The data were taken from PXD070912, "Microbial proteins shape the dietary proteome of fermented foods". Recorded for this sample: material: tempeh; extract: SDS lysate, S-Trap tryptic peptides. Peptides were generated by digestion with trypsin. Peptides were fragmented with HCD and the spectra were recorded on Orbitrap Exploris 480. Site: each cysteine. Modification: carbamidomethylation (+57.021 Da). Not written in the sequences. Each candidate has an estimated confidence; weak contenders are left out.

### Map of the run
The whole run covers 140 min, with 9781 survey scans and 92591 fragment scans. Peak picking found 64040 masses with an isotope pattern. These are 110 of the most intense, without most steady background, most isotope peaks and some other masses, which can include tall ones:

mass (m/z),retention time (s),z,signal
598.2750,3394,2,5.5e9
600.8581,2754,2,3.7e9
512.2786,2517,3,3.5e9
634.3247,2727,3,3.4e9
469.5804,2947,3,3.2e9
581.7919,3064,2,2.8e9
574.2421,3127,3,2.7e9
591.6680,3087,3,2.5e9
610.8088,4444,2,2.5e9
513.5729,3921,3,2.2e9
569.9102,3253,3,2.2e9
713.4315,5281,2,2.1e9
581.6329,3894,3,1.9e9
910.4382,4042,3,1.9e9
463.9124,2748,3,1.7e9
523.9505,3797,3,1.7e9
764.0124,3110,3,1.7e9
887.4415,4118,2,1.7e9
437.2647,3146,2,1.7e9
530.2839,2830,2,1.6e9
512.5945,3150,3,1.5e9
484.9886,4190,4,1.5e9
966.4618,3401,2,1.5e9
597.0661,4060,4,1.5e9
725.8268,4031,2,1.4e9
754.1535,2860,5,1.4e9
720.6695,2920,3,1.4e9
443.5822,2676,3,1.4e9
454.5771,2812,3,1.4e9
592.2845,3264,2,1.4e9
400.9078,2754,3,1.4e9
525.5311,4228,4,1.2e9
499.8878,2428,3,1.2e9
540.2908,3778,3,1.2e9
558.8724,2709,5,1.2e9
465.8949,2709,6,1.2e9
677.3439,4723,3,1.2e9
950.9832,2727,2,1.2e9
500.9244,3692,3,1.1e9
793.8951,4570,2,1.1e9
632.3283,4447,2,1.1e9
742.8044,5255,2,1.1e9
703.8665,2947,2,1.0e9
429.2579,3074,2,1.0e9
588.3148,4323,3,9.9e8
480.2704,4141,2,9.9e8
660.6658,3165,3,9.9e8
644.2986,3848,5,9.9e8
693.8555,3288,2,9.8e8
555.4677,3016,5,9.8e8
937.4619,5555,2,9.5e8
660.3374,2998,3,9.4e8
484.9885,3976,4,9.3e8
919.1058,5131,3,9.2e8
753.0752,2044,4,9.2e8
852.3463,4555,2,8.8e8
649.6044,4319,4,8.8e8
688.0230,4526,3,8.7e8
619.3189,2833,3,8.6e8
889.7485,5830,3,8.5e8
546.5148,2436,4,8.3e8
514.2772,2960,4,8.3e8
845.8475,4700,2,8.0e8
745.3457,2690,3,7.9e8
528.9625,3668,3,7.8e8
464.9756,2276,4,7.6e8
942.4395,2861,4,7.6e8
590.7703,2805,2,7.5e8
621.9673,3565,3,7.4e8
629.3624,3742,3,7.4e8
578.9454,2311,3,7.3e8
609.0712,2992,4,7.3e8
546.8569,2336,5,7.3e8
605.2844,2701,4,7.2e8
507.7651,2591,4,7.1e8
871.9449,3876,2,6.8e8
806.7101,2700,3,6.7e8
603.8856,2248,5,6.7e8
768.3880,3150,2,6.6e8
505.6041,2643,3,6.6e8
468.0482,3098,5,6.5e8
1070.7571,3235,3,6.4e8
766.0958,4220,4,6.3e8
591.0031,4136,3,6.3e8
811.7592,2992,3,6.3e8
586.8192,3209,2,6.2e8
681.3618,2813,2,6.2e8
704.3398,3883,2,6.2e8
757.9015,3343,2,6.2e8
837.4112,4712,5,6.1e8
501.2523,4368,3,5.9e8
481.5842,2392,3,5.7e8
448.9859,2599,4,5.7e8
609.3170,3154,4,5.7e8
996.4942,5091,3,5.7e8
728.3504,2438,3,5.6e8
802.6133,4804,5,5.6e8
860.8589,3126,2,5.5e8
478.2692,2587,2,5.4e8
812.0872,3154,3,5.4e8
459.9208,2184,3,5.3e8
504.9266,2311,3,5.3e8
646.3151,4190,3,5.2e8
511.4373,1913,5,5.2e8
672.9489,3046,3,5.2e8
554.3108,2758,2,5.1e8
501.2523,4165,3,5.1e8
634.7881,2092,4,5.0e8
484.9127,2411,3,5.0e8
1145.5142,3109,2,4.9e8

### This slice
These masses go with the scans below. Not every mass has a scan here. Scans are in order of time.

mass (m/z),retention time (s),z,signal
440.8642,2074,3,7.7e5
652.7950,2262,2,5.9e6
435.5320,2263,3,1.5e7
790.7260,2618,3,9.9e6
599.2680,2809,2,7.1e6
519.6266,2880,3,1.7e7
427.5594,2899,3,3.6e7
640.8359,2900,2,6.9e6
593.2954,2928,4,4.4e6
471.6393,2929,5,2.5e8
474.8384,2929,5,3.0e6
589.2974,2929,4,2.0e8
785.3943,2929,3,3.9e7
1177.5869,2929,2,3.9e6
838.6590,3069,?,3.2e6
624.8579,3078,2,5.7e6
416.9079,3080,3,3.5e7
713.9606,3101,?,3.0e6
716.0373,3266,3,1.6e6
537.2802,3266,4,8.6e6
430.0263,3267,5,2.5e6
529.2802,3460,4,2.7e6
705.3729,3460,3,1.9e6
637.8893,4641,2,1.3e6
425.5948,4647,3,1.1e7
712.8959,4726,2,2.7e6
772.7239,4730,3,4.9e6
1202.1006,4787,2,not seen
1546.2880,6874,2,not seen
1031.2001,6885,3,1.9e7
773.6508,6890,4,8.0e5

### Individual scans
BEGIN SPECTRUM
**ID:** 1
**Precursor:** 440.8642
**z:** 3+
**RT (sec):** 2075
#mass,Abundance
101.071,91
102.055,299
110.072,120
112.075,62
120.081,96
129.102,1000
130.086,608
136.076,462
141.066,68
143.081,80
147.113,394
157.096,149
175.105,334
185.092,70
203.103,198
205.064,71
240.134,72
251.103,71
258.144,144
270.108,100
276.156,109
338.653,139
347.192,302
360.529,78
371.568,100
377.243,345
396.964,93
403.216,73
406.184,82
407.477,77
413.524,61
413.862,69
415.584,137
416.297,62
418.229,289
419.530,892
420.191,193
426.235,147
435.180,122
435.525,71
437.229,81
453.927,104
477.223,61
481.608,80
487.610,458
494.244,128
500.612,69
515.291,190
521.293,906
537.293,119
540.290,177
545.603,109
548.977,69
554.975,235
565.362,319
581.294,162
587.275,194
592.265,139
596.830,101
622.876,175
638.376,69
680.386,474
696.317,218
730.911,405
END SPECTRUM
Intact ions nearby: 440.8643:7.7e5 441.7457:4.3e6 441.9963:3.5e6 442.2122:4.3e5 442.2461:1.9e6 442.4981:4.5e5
ID: M(ox)GEYKDYAAEK
Confidence in the match: very high
Matched peaks:
- imm E, 102.055
- y1-H2O, 129.102
- y1-NH3, 130.086
- imm Y, 136.076
- b2-CH4SO, 141.066
- y1, 147.113
- b2, 205.064
- y2-H2O, 258.144
- b3-CH4SO, 270.108
- y2, 276.156
- y3, 347.192
- y4, 418.229
- parent-CH4SO(3+), 419.530
- y8(2+), 494.244
- y5, 581.294
- y10(2+), 587.275
- y6, 696.317

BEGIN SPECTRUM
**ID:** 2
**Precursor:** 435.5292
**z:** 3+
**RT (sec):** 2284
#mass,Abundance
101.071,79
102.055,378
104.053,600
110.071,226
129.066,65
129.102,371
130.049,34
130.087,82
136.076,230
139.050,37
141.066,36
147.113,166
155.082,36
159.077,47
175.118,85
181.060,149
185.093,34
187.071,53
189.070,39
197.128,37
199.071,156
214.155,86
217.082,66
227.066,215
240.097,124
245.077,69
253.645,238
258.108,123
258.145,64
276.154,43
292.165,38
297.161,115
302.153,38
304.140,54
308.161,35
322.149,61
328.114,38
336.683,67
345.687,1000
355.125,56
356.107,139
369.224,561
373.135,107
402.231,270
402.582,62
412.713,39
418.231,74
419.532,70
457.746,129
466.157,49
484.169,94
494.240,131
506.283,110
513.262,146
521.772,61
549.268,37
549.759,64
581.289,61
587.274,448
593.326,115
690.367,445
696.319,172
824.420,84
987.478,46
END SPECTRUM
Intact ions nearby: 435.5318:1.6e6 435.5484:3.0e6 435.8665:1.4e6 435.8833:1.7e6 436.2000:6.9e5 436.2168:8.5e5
Compared with scan 1, this peptide measures about 16.00 Da lighter. The peaks in common include that scan's y1, y2, y4, y5, y6, y8(2+) and y10(2+).
ID: MGEYKDYAAEK
Confidence in the match: high
Matched peaks:
- imm E, 102.055
- imm M, 104.053
- y1-H2O, 129.102
- y1-NH3, 130.087
- imm Y, 136.076
- y1, 147.113
- b2, 189.070
- y2-H2O, 258.145
- y2, 276.154
- y7(2+), 412.713
- y4, 418.231
- y8(2+), 494.240
- y9-H2O(2+), 549.759
- y5, 581.289
- y10(2+), 587.274
- y6, 696.319
- y7, 824.420
- y8, 987.478

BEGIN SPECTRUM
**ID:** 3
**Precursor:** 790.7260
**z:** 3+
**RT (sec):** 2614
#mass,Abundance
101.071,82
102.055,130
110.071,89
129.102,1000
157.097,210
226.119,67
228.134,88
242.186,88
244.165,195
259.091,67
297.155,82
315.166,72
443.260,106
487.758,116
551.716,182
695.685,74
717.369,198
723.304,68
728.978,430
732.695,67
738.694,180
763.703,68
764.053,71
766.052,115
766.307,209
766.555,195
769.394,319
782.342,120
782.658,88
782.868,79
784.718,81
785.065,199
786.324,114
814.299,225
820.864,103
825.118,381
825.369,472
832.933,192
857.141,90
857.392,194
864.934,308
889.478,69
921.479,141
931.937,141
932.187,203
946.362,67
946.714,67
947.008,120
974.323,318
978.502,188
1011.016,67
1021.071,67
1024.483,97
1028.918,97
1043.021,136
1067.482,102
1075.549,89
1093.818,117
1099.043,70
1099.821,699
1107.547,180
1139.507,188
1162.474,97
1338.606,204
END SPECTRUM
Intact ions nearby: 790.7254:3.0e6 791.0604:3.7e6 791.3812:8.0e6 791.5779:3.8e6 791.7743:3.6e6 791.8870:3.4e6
ID: GVEENICTM(ox)KLHENIARPSR
Confidence in the match: moderate
Matched peaks:
- imm E, 102.055
- imm H, 110.071
- a2, 129.102
- b2, 157.097
- y17(3+), 695.685
- y18(3+), 738.694
- parent-CH4SO(3+), 769.394
- parent-H2O(3+), 784.718
- parent-NH3(3+), 785.065
- y14-CH4SO(2+), 832.933
- y14(2+), 864.934
- y15-CH4SO(2+), 889.478
- y15(2+), 921.479
- y16(2+), 978.502
- y17-CH4SO(2+), 1011.016
- y17(2+), 1043.021
- y18-CH4SO(2+), 1075.549
- y18-NH3(2+), 1099.043
- y18(2+), 1107.547

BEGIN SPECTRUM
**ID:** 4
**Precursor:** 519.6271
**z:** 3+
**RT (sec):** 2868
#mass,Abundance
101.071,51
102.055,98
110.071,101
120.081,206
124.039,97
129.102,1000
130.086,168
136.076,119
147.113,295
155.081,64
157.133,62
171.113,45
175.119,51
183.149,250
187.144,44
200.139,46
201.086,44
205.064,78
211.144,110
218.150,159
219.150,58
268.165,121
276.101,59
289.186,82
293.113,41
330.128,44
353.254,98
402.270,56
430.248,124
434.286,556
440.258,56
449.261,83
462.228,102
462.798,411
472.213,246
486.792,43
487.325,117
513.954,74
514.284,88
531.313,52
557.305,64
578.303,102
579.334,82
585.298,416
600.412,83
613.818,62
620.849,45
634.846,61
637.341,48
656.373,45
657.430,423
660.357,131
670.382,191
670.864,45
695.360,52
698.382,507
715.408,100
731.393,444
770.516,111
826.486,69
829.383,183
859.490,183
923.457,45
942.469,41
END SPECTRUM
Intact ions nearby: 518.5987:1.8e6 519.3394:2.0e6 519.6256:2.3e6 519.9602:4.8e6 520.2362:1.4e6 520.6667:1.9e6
ID: RGEEILKAEEIAAK
Confidence in the match: very high
Matched peaks:
- imm E, 102.055
- y1-H2O, 129.102
- y1-NH3, 130.086
- y1, 147.113
- y2-H2O, 200.139
- y2, 218.150
- y3, 289.186
- int. AEE, 330.128
- y4, 402.270
- y8(2+), 430.248
- b8-H2O(2+), 440.258
- b8(2+), 449.261
- b4, 472.213
- y9(2+), 486.792
- parent-NH3(3+), 513.954
- y5-NH3, 514.284
- y5, 531.313
- a5, 557.305
- b10(2+), 578.303
- b5, 585.298
- b11(2+), 634.846
- y6, 660.357
- b6, 698.382
- y7, 731.393
- y8, 859.490

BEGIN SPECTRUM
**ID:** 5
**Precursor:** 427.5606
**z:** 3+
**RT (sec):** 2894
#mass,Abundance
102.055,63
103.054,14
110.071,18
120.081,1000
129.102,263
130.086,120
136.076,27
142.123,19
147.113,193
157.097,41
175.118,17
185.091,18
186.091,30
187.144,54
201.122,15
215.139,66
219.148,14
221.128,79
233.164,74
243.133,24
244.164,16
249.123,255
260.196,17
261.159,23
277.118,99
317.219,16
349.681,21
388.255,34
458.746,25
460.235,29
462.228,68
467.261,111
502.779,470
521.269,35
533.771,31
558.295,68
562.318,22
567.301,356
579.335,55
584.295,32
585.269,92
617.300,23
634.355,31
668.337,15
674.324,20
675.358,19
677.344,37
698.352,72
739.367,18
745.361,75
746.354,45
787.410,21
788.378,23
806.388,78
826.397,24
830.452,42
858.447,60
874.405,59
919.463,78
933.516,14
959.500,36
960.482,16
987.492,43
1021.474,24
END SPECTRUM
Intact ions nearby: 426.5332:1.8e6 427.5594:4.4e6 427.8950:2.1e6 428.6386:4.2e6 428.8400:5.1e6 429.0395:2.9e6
ID: FEAPRYEAGIK
Confidence in the match: very high
Matched peaks:
- imm E, 102.055
- imm F, 120.081
- y1-H2O, 129.102
- y1-NH3, 130.086
- imm Y, 136.076
- y1, 147.113
- a2, 249.123
- y2, 260.196
- b2, 277.118
- y3, 317.219
- y4, 388.255
- y8-NH3(2+), 458.746
- y8(2+), 467.261
- y9(2+), 502.779
- y10-H2O(2+), 558.295
- y10(2+), 567.301
- int. PRYEA, 617.300
- int. PRYEAG, 674.324
- y8, 933.516
- b9, 1021.474

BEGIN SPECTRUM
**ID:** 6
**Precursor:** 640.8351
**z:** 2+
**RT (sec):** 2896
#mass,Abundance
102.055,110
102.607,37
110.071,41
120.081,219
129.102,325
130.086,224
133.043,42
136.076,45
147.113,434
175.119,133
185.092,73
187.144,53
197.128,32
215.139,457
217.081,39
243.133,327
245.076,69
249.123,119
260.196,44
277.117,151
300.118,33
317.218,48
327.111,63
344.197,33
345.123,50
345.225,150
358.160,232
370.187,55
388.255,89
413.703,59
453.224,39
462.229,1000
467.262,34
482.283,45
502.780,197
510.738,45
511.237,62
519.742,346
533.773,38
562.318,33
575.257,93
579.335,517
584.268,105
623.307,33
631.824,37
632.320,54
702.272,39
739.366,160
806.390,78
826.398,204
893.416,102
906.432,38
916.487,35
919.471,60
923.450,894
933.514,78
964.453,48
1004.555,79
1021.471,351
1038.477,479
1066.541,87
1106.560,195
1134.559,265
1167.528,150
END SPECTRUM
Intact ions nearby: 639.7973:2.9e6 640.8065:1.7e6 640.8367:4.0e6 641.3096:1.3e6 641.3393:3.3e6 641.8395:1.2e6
Same neutral mass as scan 5, at another charge and at about the same time. Recurring here: that scan's b9, y1, y2, y3, y4, y8, y8(2+) and y9(2+).
ID: FEAPRYEAGIK
Confidence in the match: very high
Matched peaks:
- imm E, 102.055
- imm F, 120.081
- y1-H2O, 129.102
- y1-NH3, 130.086
- imm Y, 136.076
- y1, 147.113
- a2, 249.123
- y2, 260.196
- b2, 277.117
- y3, 317.218
- y4, 388.255
- y8(2+), 467.262
- y9(2+), 502.780
- b9(2+), 511.237
- parent-H2O(2+), 631.824
- parent-NH3(2+), 632.320
- b7, 893.416
- y8-NH3, 916.487
- y8, 933.514
- b8, 964.453
- y9, 1004.555
- b9, 1021.471
- a10, 1106.560
- b10, 1134.559

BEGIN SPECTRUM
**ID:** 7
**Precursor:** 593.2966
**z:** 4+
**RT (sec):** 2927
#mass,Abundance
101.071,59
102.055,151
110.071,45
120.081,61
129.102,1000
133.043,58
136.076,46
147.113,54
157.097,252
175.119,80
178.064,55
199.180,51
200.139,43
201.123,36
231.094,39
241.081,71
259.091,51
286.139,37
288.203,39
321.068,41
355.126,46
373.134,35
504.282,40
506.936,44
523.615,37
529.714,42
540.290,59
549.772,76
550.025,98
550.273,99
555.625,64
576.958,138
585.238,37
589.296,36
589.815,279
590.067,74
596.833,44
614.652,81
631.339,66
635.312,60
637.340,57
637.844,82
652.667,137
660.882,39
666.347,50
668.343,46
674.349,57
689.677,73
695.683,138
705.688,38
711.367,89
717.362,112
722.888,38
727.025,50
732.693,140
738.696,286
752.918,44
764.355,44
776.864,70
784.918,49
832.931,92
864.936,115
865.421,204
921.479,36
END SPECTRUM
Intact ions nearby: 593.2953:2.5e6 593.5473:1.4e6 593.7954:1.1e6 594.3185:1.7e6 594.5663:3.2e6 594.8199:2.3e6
ID: GVEENICTM(ox)KLHENIARPSR
Confidence in the match: very high
Matched peaks:
- imm E, 102.055
- imm H, 110.071
- a2, 129.102
- imm C(cam), 133.043
- b2, 157.097
- y1, 175.119
- int. EE-H2O, 241.081
- int. EE, 259.091
- b3, 286.139
- int. EEN-H2O, 355.126
- int. EEN, 373.134
- y13(3+), 523.615
- y9(2+), 540.290
- y14(3+), 576.958
- y10(2+), 596.833
- y15(3+), 614.652
- y16(3+), 652.667
- y11(2+), 660.882
- y17(3+), 695.683
- b19(3+), 732.693
- y18(3+), 738.696
- y13-CH4SO(2+), 752.918
- y13(2+), 784.918
- y14-CH4SO(2+), 832.931
- y14(2+), 864.936
- y15(2+), 921.479

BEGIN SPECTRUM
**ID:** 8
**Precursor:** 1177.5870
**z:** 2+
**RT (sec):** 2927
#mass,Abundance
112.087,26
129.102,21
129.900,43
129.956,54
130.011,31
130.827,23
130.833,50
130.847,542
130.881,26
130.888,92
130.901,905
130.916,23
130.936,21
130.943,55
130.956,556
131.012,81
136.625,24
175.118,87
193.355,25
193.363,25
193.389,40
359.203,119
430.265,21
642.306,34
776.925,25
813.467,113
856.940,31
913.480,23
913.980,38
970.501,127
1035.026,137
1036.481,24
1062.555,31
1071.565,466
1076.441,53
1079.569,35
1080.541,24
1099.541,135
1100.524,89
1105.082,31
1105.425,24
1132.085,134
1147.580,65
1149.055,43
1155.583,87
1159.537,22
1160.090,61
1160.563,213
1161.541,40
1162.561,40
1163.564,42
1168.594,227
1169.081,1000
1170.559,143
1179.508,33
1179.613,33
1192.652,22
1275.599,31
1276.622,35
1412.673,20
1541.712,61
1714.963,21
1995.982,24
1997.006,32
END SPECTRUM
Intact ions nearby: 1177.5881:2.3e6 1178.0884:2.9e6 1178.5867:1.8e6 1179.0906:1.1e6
Compared with scan 7, this peptide measures about 16.00 Da lighter. Shared peaks include scan 7's y1. Shifted by that mass, divided by the ion's charge: scan 7's y13(2+) to 776.925, y14(2+) to 856.940, y15(2+) to 913.480.
ID: GVEENICTMKLHENIARPSR
Confidence in the match: very high
Matched peaks:
- imm R-NH3, 112.087
- a2, 129.102
- y1, 175.118
- y3, 359.203
- b6, 642.306
- y13(2+), 776.925
- y7, 813.467
- y14(2+), 856.940
- y15(2+), 913.480
- y15(2+) 13C, 913.980
- y16(2+), 970.501
- y17(2+), 1035.026
- y9-NH3, 1062.555
- y9, 1079.569
- y18(2+), 1099.541
- parent-H2O(2+), 1168.594
- parent-NH3(2+), 1169.081
- y10, 1192.652
- b11, 1275.599
- b12, 1412.673
- b13, 1541.712
- b17, 1995.982

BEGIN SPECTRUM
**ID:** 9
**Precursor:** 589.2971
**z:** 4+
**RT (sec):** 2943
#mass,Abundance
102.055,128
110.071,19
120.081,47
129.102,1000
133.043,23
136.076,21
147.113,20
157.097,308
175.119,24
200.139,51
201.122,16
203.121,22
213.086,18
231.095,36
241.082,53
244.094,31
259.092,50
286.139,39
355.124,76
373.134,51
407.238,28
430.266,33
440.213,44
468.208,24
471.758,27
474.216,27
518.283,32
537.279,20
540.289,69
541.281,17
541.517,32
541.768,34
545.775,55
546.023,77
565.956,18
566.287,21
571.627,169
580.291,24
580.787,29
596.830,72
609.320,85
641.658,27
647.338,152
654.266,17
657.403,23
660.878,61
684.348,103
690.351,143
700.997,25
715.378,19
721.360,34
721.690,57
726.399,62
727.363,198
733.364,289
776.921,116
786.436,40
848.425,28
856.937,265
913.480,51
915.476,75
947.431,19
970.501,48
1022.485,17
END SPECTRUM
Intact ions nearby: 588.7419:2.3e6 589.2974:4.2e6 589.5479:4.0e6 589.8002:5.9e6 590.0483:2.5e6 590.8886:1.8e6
The same neutral mass as scan 8, in a different charge state and at about the same time. Recurring here: scan 8's y1, y13(2+), y14(2+), y15(2+) and y16(2+).
ID: GVEENICTMKLHENIARPSR
Confidence in the match: very high
Matched peaks:
- imm E, 102.055
- imm H, 110.071
- a2, 129.102
- imm C(cam), 133.043
- b2, 157.097
- y1, 175.119
- int. EE-CO, 231.095
- int. EE-H2O, 241.082
- int. EN, 244.094
- int. EE, 259.092
- b3, 286.139
- int. EEN-H2O, 355.124
- int. EEN, 373.134
- y7(2+), 407.238
- y8(2+), 471.758
- y13(3+), 518.283
- y9(2+), 540.289
- y14(3+), 571.627
- y10(2+), 596.830
- y15(3+), 609.320
- y16(3+), 647.338
- y11(2+), 660.878
- y17(3+), 690.351
- y12(2+), 726.399
- b19(3+), 727.363
- y18(3+), 733.364
- y13(2+), 776.921
- y14-NH3(2+), 848.425
- y14(2+), 856.937
- y15(2+), 913.480
- y16(2+), 970.501

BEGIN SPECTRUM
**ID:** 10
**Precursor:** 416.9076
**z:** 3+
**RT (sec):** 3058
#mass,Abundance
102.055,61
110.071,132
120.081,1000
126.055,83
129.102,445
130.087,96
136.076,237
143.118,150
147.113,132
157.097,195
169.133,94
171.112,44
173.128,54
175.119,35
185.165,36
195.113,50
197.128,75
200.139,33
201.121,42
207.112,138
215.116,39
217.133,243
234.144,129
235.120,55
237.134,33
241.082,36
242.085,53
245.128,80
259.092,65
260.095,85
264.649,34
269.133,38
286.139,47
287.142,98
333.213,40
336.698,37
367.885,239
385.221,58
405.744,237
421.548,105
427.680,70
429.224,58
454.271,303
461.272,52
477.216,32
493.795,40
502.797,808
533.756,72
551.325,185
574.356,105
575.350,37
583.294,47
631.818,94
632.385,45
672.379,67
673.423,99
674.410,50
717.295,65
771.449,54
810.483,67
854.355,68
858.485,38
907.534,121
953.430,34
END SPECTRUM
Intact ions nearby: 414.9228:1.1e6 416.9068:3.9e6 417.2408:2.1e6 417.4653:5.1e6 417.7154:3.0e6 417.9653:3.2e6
ID: FPPPHVIQVSK
Confidence in the match: very high
Matched peaks:
- imm H, 110.071
- imm F, 120.081
- y1-H2O, 129.102
- y1-NH3, 130.087
- y1, 147.113
- int. PP, 195.113
- a2, 217.133
- y2, 234.144
- int. PH, 235.120
- int. HV, 237.134
- b2, 245.128
- y3, 333.213
- y10(3+), 367.885
- y7(2+), 405.744
- int. PPPH, 429.224
- y8(2+), 454.271
- y4, 461.272
- y9-H2O(2+), 493.795
- y9(2+), 502.797
- y10(2+), 551.325
- y5, 574.356
- int. PPHVIQ, 672.379
- y6, 673.423
- y7, 810.483
- y8, 907.534

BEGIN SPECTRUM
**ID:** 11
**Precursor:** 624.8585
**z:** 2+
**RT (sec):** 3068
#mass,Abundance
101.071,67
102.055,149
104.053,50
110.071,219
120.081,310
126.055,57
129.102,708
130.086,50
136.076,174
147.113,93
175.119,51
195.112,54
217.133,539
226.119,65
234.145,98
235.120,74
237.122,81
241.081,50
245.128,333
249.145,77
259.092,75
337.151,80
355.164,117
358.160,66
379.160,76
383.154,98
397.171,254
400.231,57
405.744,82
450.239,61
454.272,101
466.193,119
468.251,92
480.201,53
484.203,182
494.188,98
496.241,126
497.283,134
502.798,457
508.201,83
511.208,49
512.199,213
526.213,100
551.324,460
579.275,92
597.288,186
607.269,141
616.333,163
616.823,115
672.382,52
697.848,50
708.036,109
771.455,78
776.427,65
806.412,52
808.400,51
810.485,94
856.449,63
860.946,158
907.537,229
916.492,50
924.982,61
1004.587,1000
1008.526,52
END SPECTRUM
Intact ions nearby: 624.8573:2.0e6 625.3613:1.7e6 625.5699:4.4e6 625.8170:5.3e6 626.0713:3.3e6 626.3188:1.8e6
Same neutral mass as scan 10, in a different charge state and at about the same time. The peaks in common include scan 10's y1, y2, y7, y7(2+), y8, y8(2+), y9(2+) and y10(2+).
ID: FPPPHVIQVSK
Confidence in the match: very high
Matched peaks:
- imm Q, 101.071
- imm H, 110.071
- imm F, 120.081
- y1-H2O, 129.102
- y1-NH3, 130.086
- y1, 147.113
- int. PP, 195.112
- a2, 217.133
- y2, 234.145
- int. PH, 235.120
- b2, 245.128
- y7(2+), 405.744
- b8-NH3(2+), 450.239
- y8(2+), 454.272
- y9(2+), 502.798
- y10(2+), 551.324
- int. PPHVIQ, 672.382
- y7, 810.485
- y8, 907.537
- y9, 1004.587

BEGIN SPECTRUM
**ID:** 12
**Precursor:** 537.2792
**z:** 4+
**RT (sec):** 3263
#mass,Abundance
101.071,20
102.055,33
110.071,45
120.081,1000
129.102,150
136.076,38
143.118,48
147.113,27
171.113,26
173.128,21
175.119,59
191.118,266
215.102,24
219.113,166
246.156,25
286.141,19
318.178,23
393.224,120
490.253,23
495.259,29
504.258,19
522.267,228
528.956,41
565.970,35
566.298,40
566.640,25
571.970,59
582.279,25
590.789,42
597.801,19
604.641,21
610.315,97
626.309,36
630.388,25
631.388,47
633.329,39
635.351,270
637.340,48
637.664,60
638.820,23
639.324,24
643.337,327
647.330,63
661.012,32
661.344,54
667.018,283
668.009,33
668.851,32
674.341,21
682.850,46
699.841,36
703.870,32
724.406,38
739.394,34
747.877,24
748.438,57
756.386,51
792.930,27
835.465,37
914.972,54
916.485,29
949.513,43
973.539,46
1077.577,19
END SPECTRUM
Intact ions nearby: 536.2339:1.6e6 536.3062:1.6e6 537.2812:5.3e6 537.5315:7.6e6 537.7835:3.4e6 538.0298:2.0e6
ID: FAVDEHNKKQNSLLEFAR
Confidence in the match: very high
Matched peaks:
- imm Q, 101.071
- imm E, 102.055
- imm H, 110.071
- imm F, 120.081
- int. AV-CO, 143.118
- int. AV, 171.113
- y1, 175.119
- a2, 191.118
- int. VD, 215.102
- b2, 219.113
- y2, 246.156
- int. AVD, 286.141
- b3, 318.178
- y3, 393.224
- y4-H2O, 504.258
- y4, 522.267
- y13(3+), 528.956
- y14(3+), 571.970
- b10-NH3(2+), 590.789
- y15(3+), 610.315
- y5, 635.351
- y16(3+), 643.337
- b11-H2O(2+), 647.330
- y17(3+), 667.018
- b12(2+), 699.841
- y12(2+), 724.406
- b13-NH3(2+), 747.877
- y6, 748.438
- b13(2+), 756.386
- y13(2+), 792.930
- y7, 835.465
- y15(2+), 914.972
- y8, 949.513
- y9, 1077.577

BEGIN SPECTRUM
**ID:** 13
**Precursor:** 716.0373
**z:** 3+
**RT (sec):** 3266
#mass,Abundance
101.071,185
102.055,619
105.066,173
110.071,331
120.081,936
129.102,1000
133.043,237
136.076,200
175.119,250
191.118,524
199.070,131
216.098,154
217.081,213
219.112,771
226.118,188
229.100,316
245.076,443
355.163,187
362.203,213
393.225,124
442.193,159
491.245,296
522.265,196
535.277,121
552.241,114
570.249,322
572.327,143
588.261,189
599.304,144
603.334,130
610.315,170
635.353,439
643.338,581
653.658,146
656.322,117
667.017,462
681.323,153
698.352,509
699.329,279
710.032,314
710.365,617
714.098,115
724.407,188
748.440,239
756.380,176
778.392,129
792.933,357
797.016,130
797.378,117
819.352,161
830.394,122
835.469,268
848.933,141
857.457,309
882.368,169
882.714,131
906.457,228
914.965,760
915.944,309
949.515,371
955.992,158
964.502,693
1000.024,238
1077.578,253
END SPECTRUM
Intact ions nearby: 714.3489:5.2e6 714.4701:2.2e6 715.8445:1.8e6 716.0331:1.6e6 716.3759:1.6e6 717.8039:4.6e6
The same neutral mass as scan 12, at another charge and at about the same time. Shared peaks include that scan's y8, y9, y12(2+), y13(2+), y15(2+), y15(3+), y16(3+) and y17(3+).
ID: FAVDEHNKKQNSLLEFAR
Confidence in the match: very high
Matched peaks:
- imm Q, 101.071
- imm E, 102.055
- imm H, 110.071
- imm F, 120.081
- y1, 175.119
- a2, 191.118
- int. DE-CO, 217.081
- b2, 219.112
- int. DE, 245.076
- y3, 393.225
- y4, 522.265
- b9(2+), 535.277
- b10(2+), 599.304
- y10(2+), 603.334
- y15(3+), 610.315
- y5, 635.353
- y16(3+), 643.338
- b11(2+), 656.322
- y17(3+), 667.017
- parent-H2O(3+), 710.032
- parent-NH3(3+), 710.365
- y12(2+), 724.407
- y6, 748.440
- b13(2+), 756.380
- y13(2+), 792.933
- y7, 835.469
- y14-NH3(2+), 848.933
- y14(2+), 857.457
- y15-NH3(2+), 906.457
- y15(2+), 914.965
- y8, 949.515
- y16-NH3(2+), 955.992
- y16(2+), 964.502
- y17(2+), 1000.024
- y9, 1077.578

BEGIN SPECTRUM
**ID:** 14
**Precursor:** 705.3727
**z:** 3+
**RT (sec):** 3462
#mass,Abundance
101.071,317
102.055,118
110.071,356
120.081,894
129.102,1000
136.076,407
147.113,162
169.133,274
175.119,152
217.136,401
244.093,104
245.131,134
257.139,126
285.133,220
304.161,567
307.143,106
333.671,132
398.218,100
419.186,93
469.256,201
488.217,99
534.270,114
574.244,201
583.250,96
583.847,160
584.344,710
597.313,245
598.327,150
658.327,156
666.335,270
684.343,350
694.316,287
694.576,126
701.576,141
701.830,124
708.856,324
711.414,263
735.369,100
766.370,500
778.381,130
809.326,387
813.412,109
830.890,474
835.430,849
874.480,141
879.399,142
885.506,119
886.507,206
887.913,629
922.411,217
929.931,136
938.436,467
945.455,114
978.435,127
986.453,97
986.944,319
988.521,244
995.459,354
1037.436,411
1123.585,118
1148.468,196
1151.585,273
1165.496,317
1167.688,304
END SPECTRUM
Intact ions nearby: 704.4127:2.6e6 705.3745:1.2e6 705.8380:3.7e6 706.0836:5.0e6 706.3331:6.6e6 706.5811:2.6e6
ID: VRDNLIYNYKPTFGGTAGK
Confidence in the match: high
Matched peaks:
- b2-NH3(2+), 120.081
- y1-H2O, 129.102
- imm Y, 136.076
- y1, 147.113
- b5, 598.327
- b6, 711.414
- y9, 835.430
- b7, 874.480
- b8, 988.521
- a9, 1123.585
- b9, 1151.585
Probably mixed in: HFLAQSFNTNEDTAEKLRSPDDER/4 at m/z 705.83, with y1 175.119, b2 285.133, y2 304.161, b3 398.218, y3 419.186, b4 469.256, b5 597.313, b6 684.343, b8 945.455

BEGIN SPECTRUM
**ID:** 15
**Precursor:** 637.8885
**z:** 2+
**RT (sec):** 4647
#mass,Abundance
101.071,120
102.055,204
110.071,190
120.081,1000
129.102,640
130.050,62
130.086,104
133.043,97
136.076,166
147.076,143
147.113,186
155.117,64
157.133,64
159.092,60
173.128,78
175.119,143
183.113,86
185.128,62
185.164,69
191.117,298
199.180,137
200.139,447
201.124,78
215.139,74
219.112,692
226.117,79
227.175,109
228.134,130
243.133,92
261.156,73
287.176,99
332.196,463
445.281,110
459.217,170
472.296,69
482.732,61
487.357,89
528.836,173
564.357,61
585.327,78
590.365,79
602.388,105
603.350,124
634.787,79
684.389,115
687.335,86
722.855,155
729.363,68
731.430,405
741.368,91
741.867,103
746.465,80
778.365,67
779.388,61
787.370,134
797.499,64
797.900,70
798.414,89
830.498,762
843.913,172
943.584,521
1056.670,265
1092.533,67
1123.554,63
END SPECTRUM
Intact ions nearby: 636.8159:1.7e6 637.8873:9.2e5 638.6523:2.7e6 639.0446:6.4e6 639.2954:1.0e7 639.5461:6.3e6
ID: FALLVEDLKVK
Confidence in the match: very high
Matched peaks:
- imm E, 102.055
- imm F, 120.081
- y1-H2O, 129.102
- y1-NH3, 130.086
- y1, 147.113
- int. AL-CO, 157.133
- int. AL, 185.128
- a2, 191.117
- int. LL-CO, 199.180
- b2, 219.112
- int. LL, 227.175
- b3, 332.196
- b4, 445.281
- y8(2+), 472.296
- y4, 487.357
- y9(2+), 528.836
- y10(2+), 564.357
- y5, 602.388
- y6, 731.430
- y7, 830.498
- y8, 943.584
- y9, 1056.670

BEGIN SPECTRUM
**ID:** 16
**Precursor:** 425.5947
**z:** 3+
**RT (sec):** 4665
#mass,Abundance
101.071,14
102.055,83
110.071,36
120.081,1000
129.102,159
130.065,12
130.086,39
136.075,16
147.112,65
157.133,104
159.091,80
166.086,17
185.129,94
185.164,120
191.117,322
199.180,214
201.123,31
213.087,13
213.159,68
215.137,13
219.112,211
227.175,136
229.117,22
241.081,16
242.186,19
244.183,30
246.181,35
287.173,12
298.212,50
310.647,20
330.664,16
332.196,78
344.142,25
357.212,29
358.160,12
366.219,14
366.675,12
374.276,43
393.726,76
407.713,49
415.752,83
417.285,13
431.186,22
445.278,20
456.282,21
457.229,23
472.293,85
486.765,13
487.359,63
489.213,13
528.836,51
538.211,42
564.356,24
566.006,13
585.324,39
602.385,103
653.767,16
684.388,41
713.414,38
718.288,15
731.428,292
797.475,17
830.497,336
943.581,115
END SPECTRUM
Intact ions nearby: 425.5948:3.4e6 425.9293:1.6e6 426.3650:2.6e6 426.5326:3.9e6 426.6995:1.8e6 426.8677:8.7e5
The same neutral mass as scan 15, at another charge and at about the same time. The peaks in common include scan 15's y4, y5, y6, y7, y8, y8(2+), y9(2+) and y10(2+).
ID: FALLVEDLKVK
Confidence in the match: very high
Matched peaks:
- imm E, 102.055
- imm F, 120.081
- y1-H2O, 129.102
- y1-NH3, 130.086
- y1, 147.112
- int. AL-CO, 157.133
- int. AL, 185.129
- int. LV-CO, 185.164
- a2, 191.117
- int. LL-CO, 199.180
- int. VE-CO, 201.123
- int. LV, 213.159
- b2, 219.112
- int. LL, 227.175
- int. VE, 229.117
- int. LK, 242.186
- y4(2+), 244.183
- y2, 246.181
- int. ALL, 298.212
- b3, 332.196
- int. VED, 344.142
- y6-H2O(2+), 357.212
- int. EDL, 358.160
- y6(2+), 366.219
- y3, 374.276
- y7(2+), 415.752
- a4, 417.285
- b4, 445.278
- int. DLKV, 456.282
- int. LVED, 457.229
- y8(2+), 472.293
- y4, 487.359
- y9(2+), 528.836
- y10(2+), 564.356
- y5, 602.385
- y6-H2O, 713.414
- y6, 731.428
- y7, 830.497
- y8, 943.581

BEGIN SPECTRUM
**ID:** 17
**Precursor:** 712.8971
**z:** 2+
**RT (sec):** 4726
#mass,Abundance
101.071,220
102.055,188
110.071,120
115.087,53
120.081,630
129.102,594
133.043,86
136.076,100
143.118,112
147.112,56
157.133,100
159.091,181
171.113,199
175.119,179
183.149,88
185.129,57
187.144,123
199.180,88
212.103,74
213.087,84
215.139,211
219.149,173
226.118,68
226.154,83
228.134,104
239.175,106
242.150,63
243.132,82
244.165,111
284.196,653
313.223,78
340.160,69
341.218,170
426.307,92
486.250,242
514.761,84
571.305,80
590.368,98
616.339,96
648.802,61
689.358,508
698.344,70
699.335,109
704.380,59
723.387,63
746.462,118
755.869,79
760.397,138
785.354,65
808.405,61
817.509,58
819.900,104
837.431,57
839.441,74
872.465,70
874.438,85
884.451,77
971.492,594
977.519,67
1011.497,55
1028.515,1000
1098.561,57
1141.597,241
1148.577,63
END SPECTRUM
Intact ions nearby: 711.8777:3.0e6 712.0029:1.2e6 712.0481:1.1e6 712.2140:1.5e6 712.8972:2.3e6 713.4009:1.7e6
ID: GLLLGPNAPSFNPK
Confidence in the match: very high
Matched peaks:
- imm F, 120.081
- y1-H2O, 129.102
- a2, 143.118
- y1, 147.112
- b2, 171.113
- int. PN, 212.103
- y2-H2O, 226.154
- y2, 244.165
- b3, 284.196
- int. GPNA, 340.160
- y9(2+), 486.250
- y10(2+), 514.761
- y11(2+), 571.305
- y6, 689.358
- parent-NH3(2+), 704.380
- y7, 760.397
- y8, 874.438
- y9, 971.492
- y10, 1028.515
- y11, 1141.597

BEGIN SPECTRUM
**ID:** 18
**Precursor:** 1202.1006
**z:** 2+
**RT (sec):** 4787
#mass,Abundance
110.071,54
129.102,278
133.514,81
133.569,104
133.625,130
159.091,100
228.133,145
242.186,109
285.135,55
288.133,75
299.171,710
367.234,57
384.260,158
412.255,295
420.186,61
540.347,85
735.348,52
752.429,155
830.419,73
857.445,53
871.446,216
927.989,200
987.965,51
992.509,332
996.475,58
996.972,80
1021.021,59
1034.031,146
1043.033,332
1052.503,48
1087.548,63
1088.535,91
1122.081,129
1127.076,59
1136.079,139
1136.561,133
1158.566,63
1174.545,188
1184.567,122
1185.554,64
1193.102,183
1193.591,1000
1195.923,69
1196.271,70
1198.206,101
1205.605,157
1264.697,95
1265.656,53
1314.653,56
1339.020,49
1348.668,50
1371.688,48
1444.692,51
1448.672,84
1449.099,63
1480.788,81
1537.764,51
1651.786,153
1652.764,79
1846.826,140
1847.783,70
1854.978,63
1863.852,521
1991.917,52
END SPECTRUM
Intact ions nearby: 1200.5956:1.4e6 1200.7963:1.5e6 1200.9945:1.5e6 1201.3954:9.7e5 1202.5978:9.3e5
ID: LNALKPDNRIESEGGFIETWN
Confidence in the match: very high
Matched peaks:
- imm W, 159.091
- b2, 228.133
- int. LK, 242.186
- int. TW, 288.133
- b3, 299.171
- a4, 384.260
- b4, 412.255
- y3, 420.186
- b5, 540.347
- b7, 752.429
- b16(2+), 871.446
- b17(2+), 927.989
- y17-NH3(2+), 987.965
- b18(2+), 992.509
- y17(2+), 996.475
- y17(2+) 13C, 996.972
- b19-H2O(2+), 1034.031
- b19(2+), 1043.033
- y19(2+), 1088.535
- b20-H2O(2+), 1127.076
- b20(2+), 1136.079
- y20-H2O(2+), 1136.561
- parent-H2O(2+), 1193.102
- parent-NH3(2+), 1193.591
- b11, 1264.697
- b13, 1480.788
- y14, 1651.786
- y16-NH3, 1846.826
- b17, 1854.978
- y16, 1863.852

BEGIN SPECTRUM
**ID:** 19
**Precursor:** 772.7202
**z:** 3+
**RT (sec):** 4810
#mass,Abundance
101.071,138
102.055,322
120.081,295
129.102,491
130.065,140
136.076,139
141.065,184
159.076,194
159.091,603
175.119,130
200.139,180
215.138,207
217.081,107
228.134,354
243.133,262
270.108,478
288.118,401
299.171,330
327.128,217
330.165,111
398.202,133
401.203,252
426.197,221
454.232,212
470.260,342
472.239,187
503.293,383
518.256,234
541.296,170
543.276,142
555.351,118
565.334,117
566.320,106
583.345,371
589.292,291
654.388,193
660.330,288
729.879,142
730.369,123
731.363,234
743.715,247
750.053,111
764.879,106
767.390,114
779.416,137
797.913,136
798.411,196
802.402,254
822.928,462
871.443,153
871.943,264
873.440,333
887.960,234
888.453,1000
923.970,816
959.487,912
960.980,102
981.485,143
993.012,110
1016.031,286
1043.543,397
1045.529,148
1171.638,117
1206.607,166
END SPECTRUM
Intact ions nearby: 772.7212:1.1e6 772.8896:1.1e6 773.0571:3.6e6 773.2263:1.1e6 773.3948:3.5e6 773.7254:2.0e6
ID: unknown

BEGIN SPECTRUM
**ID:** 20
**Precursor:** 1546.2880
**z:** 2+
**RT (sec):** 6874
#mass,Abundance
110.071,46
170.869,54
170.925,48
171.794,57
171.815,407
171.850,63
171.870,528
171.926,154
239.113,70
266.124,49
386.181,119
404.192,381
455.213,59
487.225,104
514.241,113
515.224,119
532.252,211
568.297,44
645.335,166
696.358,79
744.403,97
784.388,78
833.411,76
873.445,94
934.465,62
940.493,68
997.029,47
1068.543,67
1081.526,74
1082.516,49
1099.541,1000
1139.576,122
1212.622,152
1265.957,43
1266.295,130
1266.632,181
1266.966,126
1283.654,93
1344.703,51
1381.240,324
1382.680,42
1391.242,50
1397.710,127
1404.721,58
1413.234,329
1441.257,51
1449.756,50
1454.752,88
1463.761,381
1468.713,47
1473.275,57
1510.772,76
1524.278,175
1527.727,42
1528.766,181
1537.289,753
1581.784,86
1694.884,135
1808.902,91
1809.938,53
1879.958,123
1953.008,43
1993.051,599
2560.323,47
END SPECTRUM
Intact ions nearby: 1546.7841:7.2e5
ID: TNDRPSIGNLAGANSLLNALPEEVIQHTF
Confidence in the match: very high
Matched peaks:
- imm H, 110.071
- int. HT, 239.113
- int. QH, 266.124
- y3-H2O, 386.181
- y3, 404.192
- int. PEEV, 455.213
- b4, 487.225
- y4-H2O, 514.241
- y4-NH3, 515.224
- y4, 532.252
- int. PEEVI, 568.297
- y5, 645.335
- int. PEEVIQ, 696.358
- y6, 744.403
- b7, 784.388
- y7, 873.445
- b19(2+), 940.493
- b20(2+), 997.029
- b10, 1068.543
- y9-H2O, 1081.526
- y9-NH3, 1082.516
- y9, 1099.541
- b11, 1139.576
- y10, 1212.622
- y11-NH3, 1266.632
- y11, 1283.654
- b26(2+), 1344.703
- y26(2+), 1381.240
- y12, 1397.710
- b27-NH3(2+), 1404.721
- b27(2+), 1413.234
- b28-H2O(2+), 1454.752
- b28(2+), 1463.761
- b15, 1468.713
- y13, 1510.772
- parent-H2O(2+), 1537.289
- b16, 1581.784
- b17, 1694.884
- b18, 1808.902
- b19, 1879.958
- y18, 1953.008
- b20, 1993.051
- b25, 2560.323

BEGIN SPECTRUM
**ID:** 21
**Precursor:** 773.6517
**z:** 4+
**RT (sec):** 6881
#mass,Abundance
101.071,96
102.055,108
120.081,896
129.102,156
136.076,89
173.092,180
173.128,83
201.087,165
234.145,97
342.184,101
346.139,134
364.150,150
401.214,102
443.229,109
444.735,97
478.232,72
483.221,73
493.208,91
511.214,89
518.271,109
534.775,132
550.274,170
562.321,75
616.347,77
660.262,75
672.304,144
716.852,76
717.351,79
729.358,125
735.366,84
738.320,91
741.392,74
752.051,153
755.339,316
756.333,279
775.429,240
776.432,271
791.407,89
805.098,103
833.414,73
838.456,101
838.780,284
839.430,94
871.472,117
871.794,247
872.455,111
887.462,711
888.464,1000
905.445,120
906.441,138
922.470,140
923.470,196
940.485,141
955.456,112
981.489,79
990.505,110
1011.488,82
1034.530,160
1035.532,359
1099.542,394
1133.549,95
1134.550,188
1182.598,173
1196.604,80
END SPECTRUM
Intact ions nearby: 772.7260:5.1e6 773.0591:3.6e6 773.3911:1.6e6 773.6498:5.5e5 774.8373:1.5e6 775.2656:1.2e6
ID: TNDRPSIGNLAGANSLLNALPEEVIQHTF
Confidence in the match: low
Matched peaks:
- imm Q, 101.071
- imm E, 102.055
- imm F, 120.081
- b9(2+), 478.232
- b10(2+), 534.775
- y9(2+), 550.274
- b16(2+), 791.407
- b17-NH3(2+), 839.430
- b19(2+), 940.485
- b9, 955.456
- y9, 1099.542
- b12, 1196.604

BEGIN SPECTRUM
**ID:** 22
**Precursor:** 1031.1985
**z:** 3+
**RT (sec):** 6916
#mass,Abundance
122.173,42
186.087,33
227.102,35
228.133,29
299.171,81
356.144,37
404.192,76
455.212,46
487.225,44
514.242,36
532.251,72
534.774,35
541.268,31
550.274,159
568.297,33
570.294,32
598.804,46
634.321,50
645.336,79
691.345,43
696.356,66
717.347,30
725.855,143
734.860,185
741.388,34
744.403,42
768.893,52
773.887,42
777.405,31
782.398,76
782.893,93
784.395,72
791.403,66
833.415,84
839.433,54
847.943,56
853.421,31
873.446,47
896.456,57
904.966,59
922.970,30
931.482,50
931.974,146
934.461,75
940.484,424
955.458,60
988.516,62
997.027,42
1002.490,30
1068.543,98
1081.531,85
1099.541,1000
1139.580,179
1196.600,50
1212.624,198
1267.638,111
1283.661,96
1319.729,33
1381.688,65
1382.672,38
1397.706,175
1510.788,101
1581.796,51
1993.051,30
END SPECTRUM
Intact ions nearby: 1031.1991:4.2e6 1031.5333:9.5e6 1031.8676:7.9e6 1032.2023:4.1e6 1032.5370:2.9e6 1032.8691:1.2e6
Same neutral mass as scan 20, at another charge. The peaks in common include that scan's y5, y6, y7, y9, y10, y11, y12 and y13.
ID: TNDRPSIGNLAGANSLLNALPEEVIQHTF
Confidence in the match: very high
Matched peaks:
- int. AN, 186.087
- int. PE, 227.102
- int. NL, 228.133
- int. NLA, 299.171
- int. PEE, 356.144
- y3, 404.192
- int. PEEV, 455.212
- b4, 487.225
- y4-H2O, 514.242
- y4, 532.251
- b10(2+), 534.774
- y9-H2O(2+), 541.268
- y9(2+), 550.274
- int. PEEVI, 568.297
- b11(2+), 570.294
- b12(2+), 598.804
- b13(2+), 634.321
- y5, 645.336
- b14(2+), 691.345
- int. PEEVIQ, 696.356
- b15-H2O(2+), 725.855
- b15(2+), 734.860
- y6, 744.403
- b16-H2O(2+), 782.398
- b16-NH3(2+), 782.893
- b7, 784.395
- b16(2+), 791.403
- b17-NH3(2+), 839.433
- b17(2+), 847.943
- y7, 873.446
- b18-NH3(2+), 896.456
- b18(2+), 904.966
- b19-H2O(2+), 931.482
- b19-NH3(2+), 931.974
- b19(2+), 940.484
- b9, 955.458
- b20-NH3(2+), 988.516
- b20(2+), 997.027
- y8, 1002.490
- b10, 1068.543
- y9-H2O, 1081.531
- y9, 1099.541
- b11, 1139.580
- b12, 1196.600
- y10, 1212.624
- b13, 1267.638
- y11, 1283.661
- b14, 1381.688
- y12, 1397.706
- y13, 1510.788
- b16, 1581.796
- b20, 1993.051

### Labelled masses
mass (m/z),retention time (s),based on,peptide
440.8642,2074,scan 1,M(ox)GEYKDYAAEK
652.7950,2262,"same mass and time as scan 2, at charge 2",MGEYKDYAAEK
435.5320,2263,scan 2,MGEYKDYAAEK
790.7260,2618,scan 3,GVEENICTM(ox)KLHENIARPSR (uncertain)
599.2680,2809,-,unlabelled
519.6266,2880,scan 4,RGEEILKAEEIAAK
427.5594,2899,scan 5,FEAPRYEAGIK
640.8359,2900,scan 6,FEAPRYEAGIK
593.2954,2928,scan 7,GVEENICTM(ox)KLHENIARPSR
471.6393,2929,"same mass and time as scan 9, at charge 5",GVEENICTMKLHENIARPSR
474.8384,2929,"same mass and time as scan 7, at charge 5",GVEENICTM(ox)KLHENIARPSR
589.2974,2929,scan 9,GVEENICTMKLHENIARPSR
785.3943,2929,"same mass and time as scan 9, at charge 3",GVEENICTMKLHENIARPSR
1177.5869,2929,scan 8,GVEENICTMKLHENIARPSR
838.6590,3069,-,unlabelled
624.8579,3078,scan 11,FPPPHVIQVSK
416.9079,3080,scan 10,FPPPHVIQVSK
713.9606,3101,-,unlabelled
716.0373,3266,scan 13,FAVDEHNKKQNSLLEFAR
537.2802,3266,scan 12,FAVDEHNKKQNSLLEFAR
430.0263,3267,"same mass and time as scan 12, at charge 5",FAVDEHNKKQNSLLEFAR
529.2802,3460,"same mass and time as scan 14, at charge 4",VRDNLIYNYKPTFGGTAGK
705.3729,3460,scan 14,VRDNLIYNYKPTFGGTAGK
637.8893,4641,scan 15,FALLVEDLKVK
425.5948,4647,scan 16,FALLVEDLKVK
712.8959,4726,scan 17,GLLLGPNAPSFNPK
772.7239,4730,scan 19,unlabelled
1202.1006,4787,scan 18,LNALKPDNRIESEGGFIETWN
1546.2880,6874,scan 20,TNDRPSIGNLAGANSLLNALPEEVIQHTF
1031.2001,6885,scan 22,TNDRPSIGNLAGANSLLNALPEEVIQHTF
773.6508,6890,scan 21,TNDRPSIGNLAGANSLLNALPEEVIQHTF (uncertain)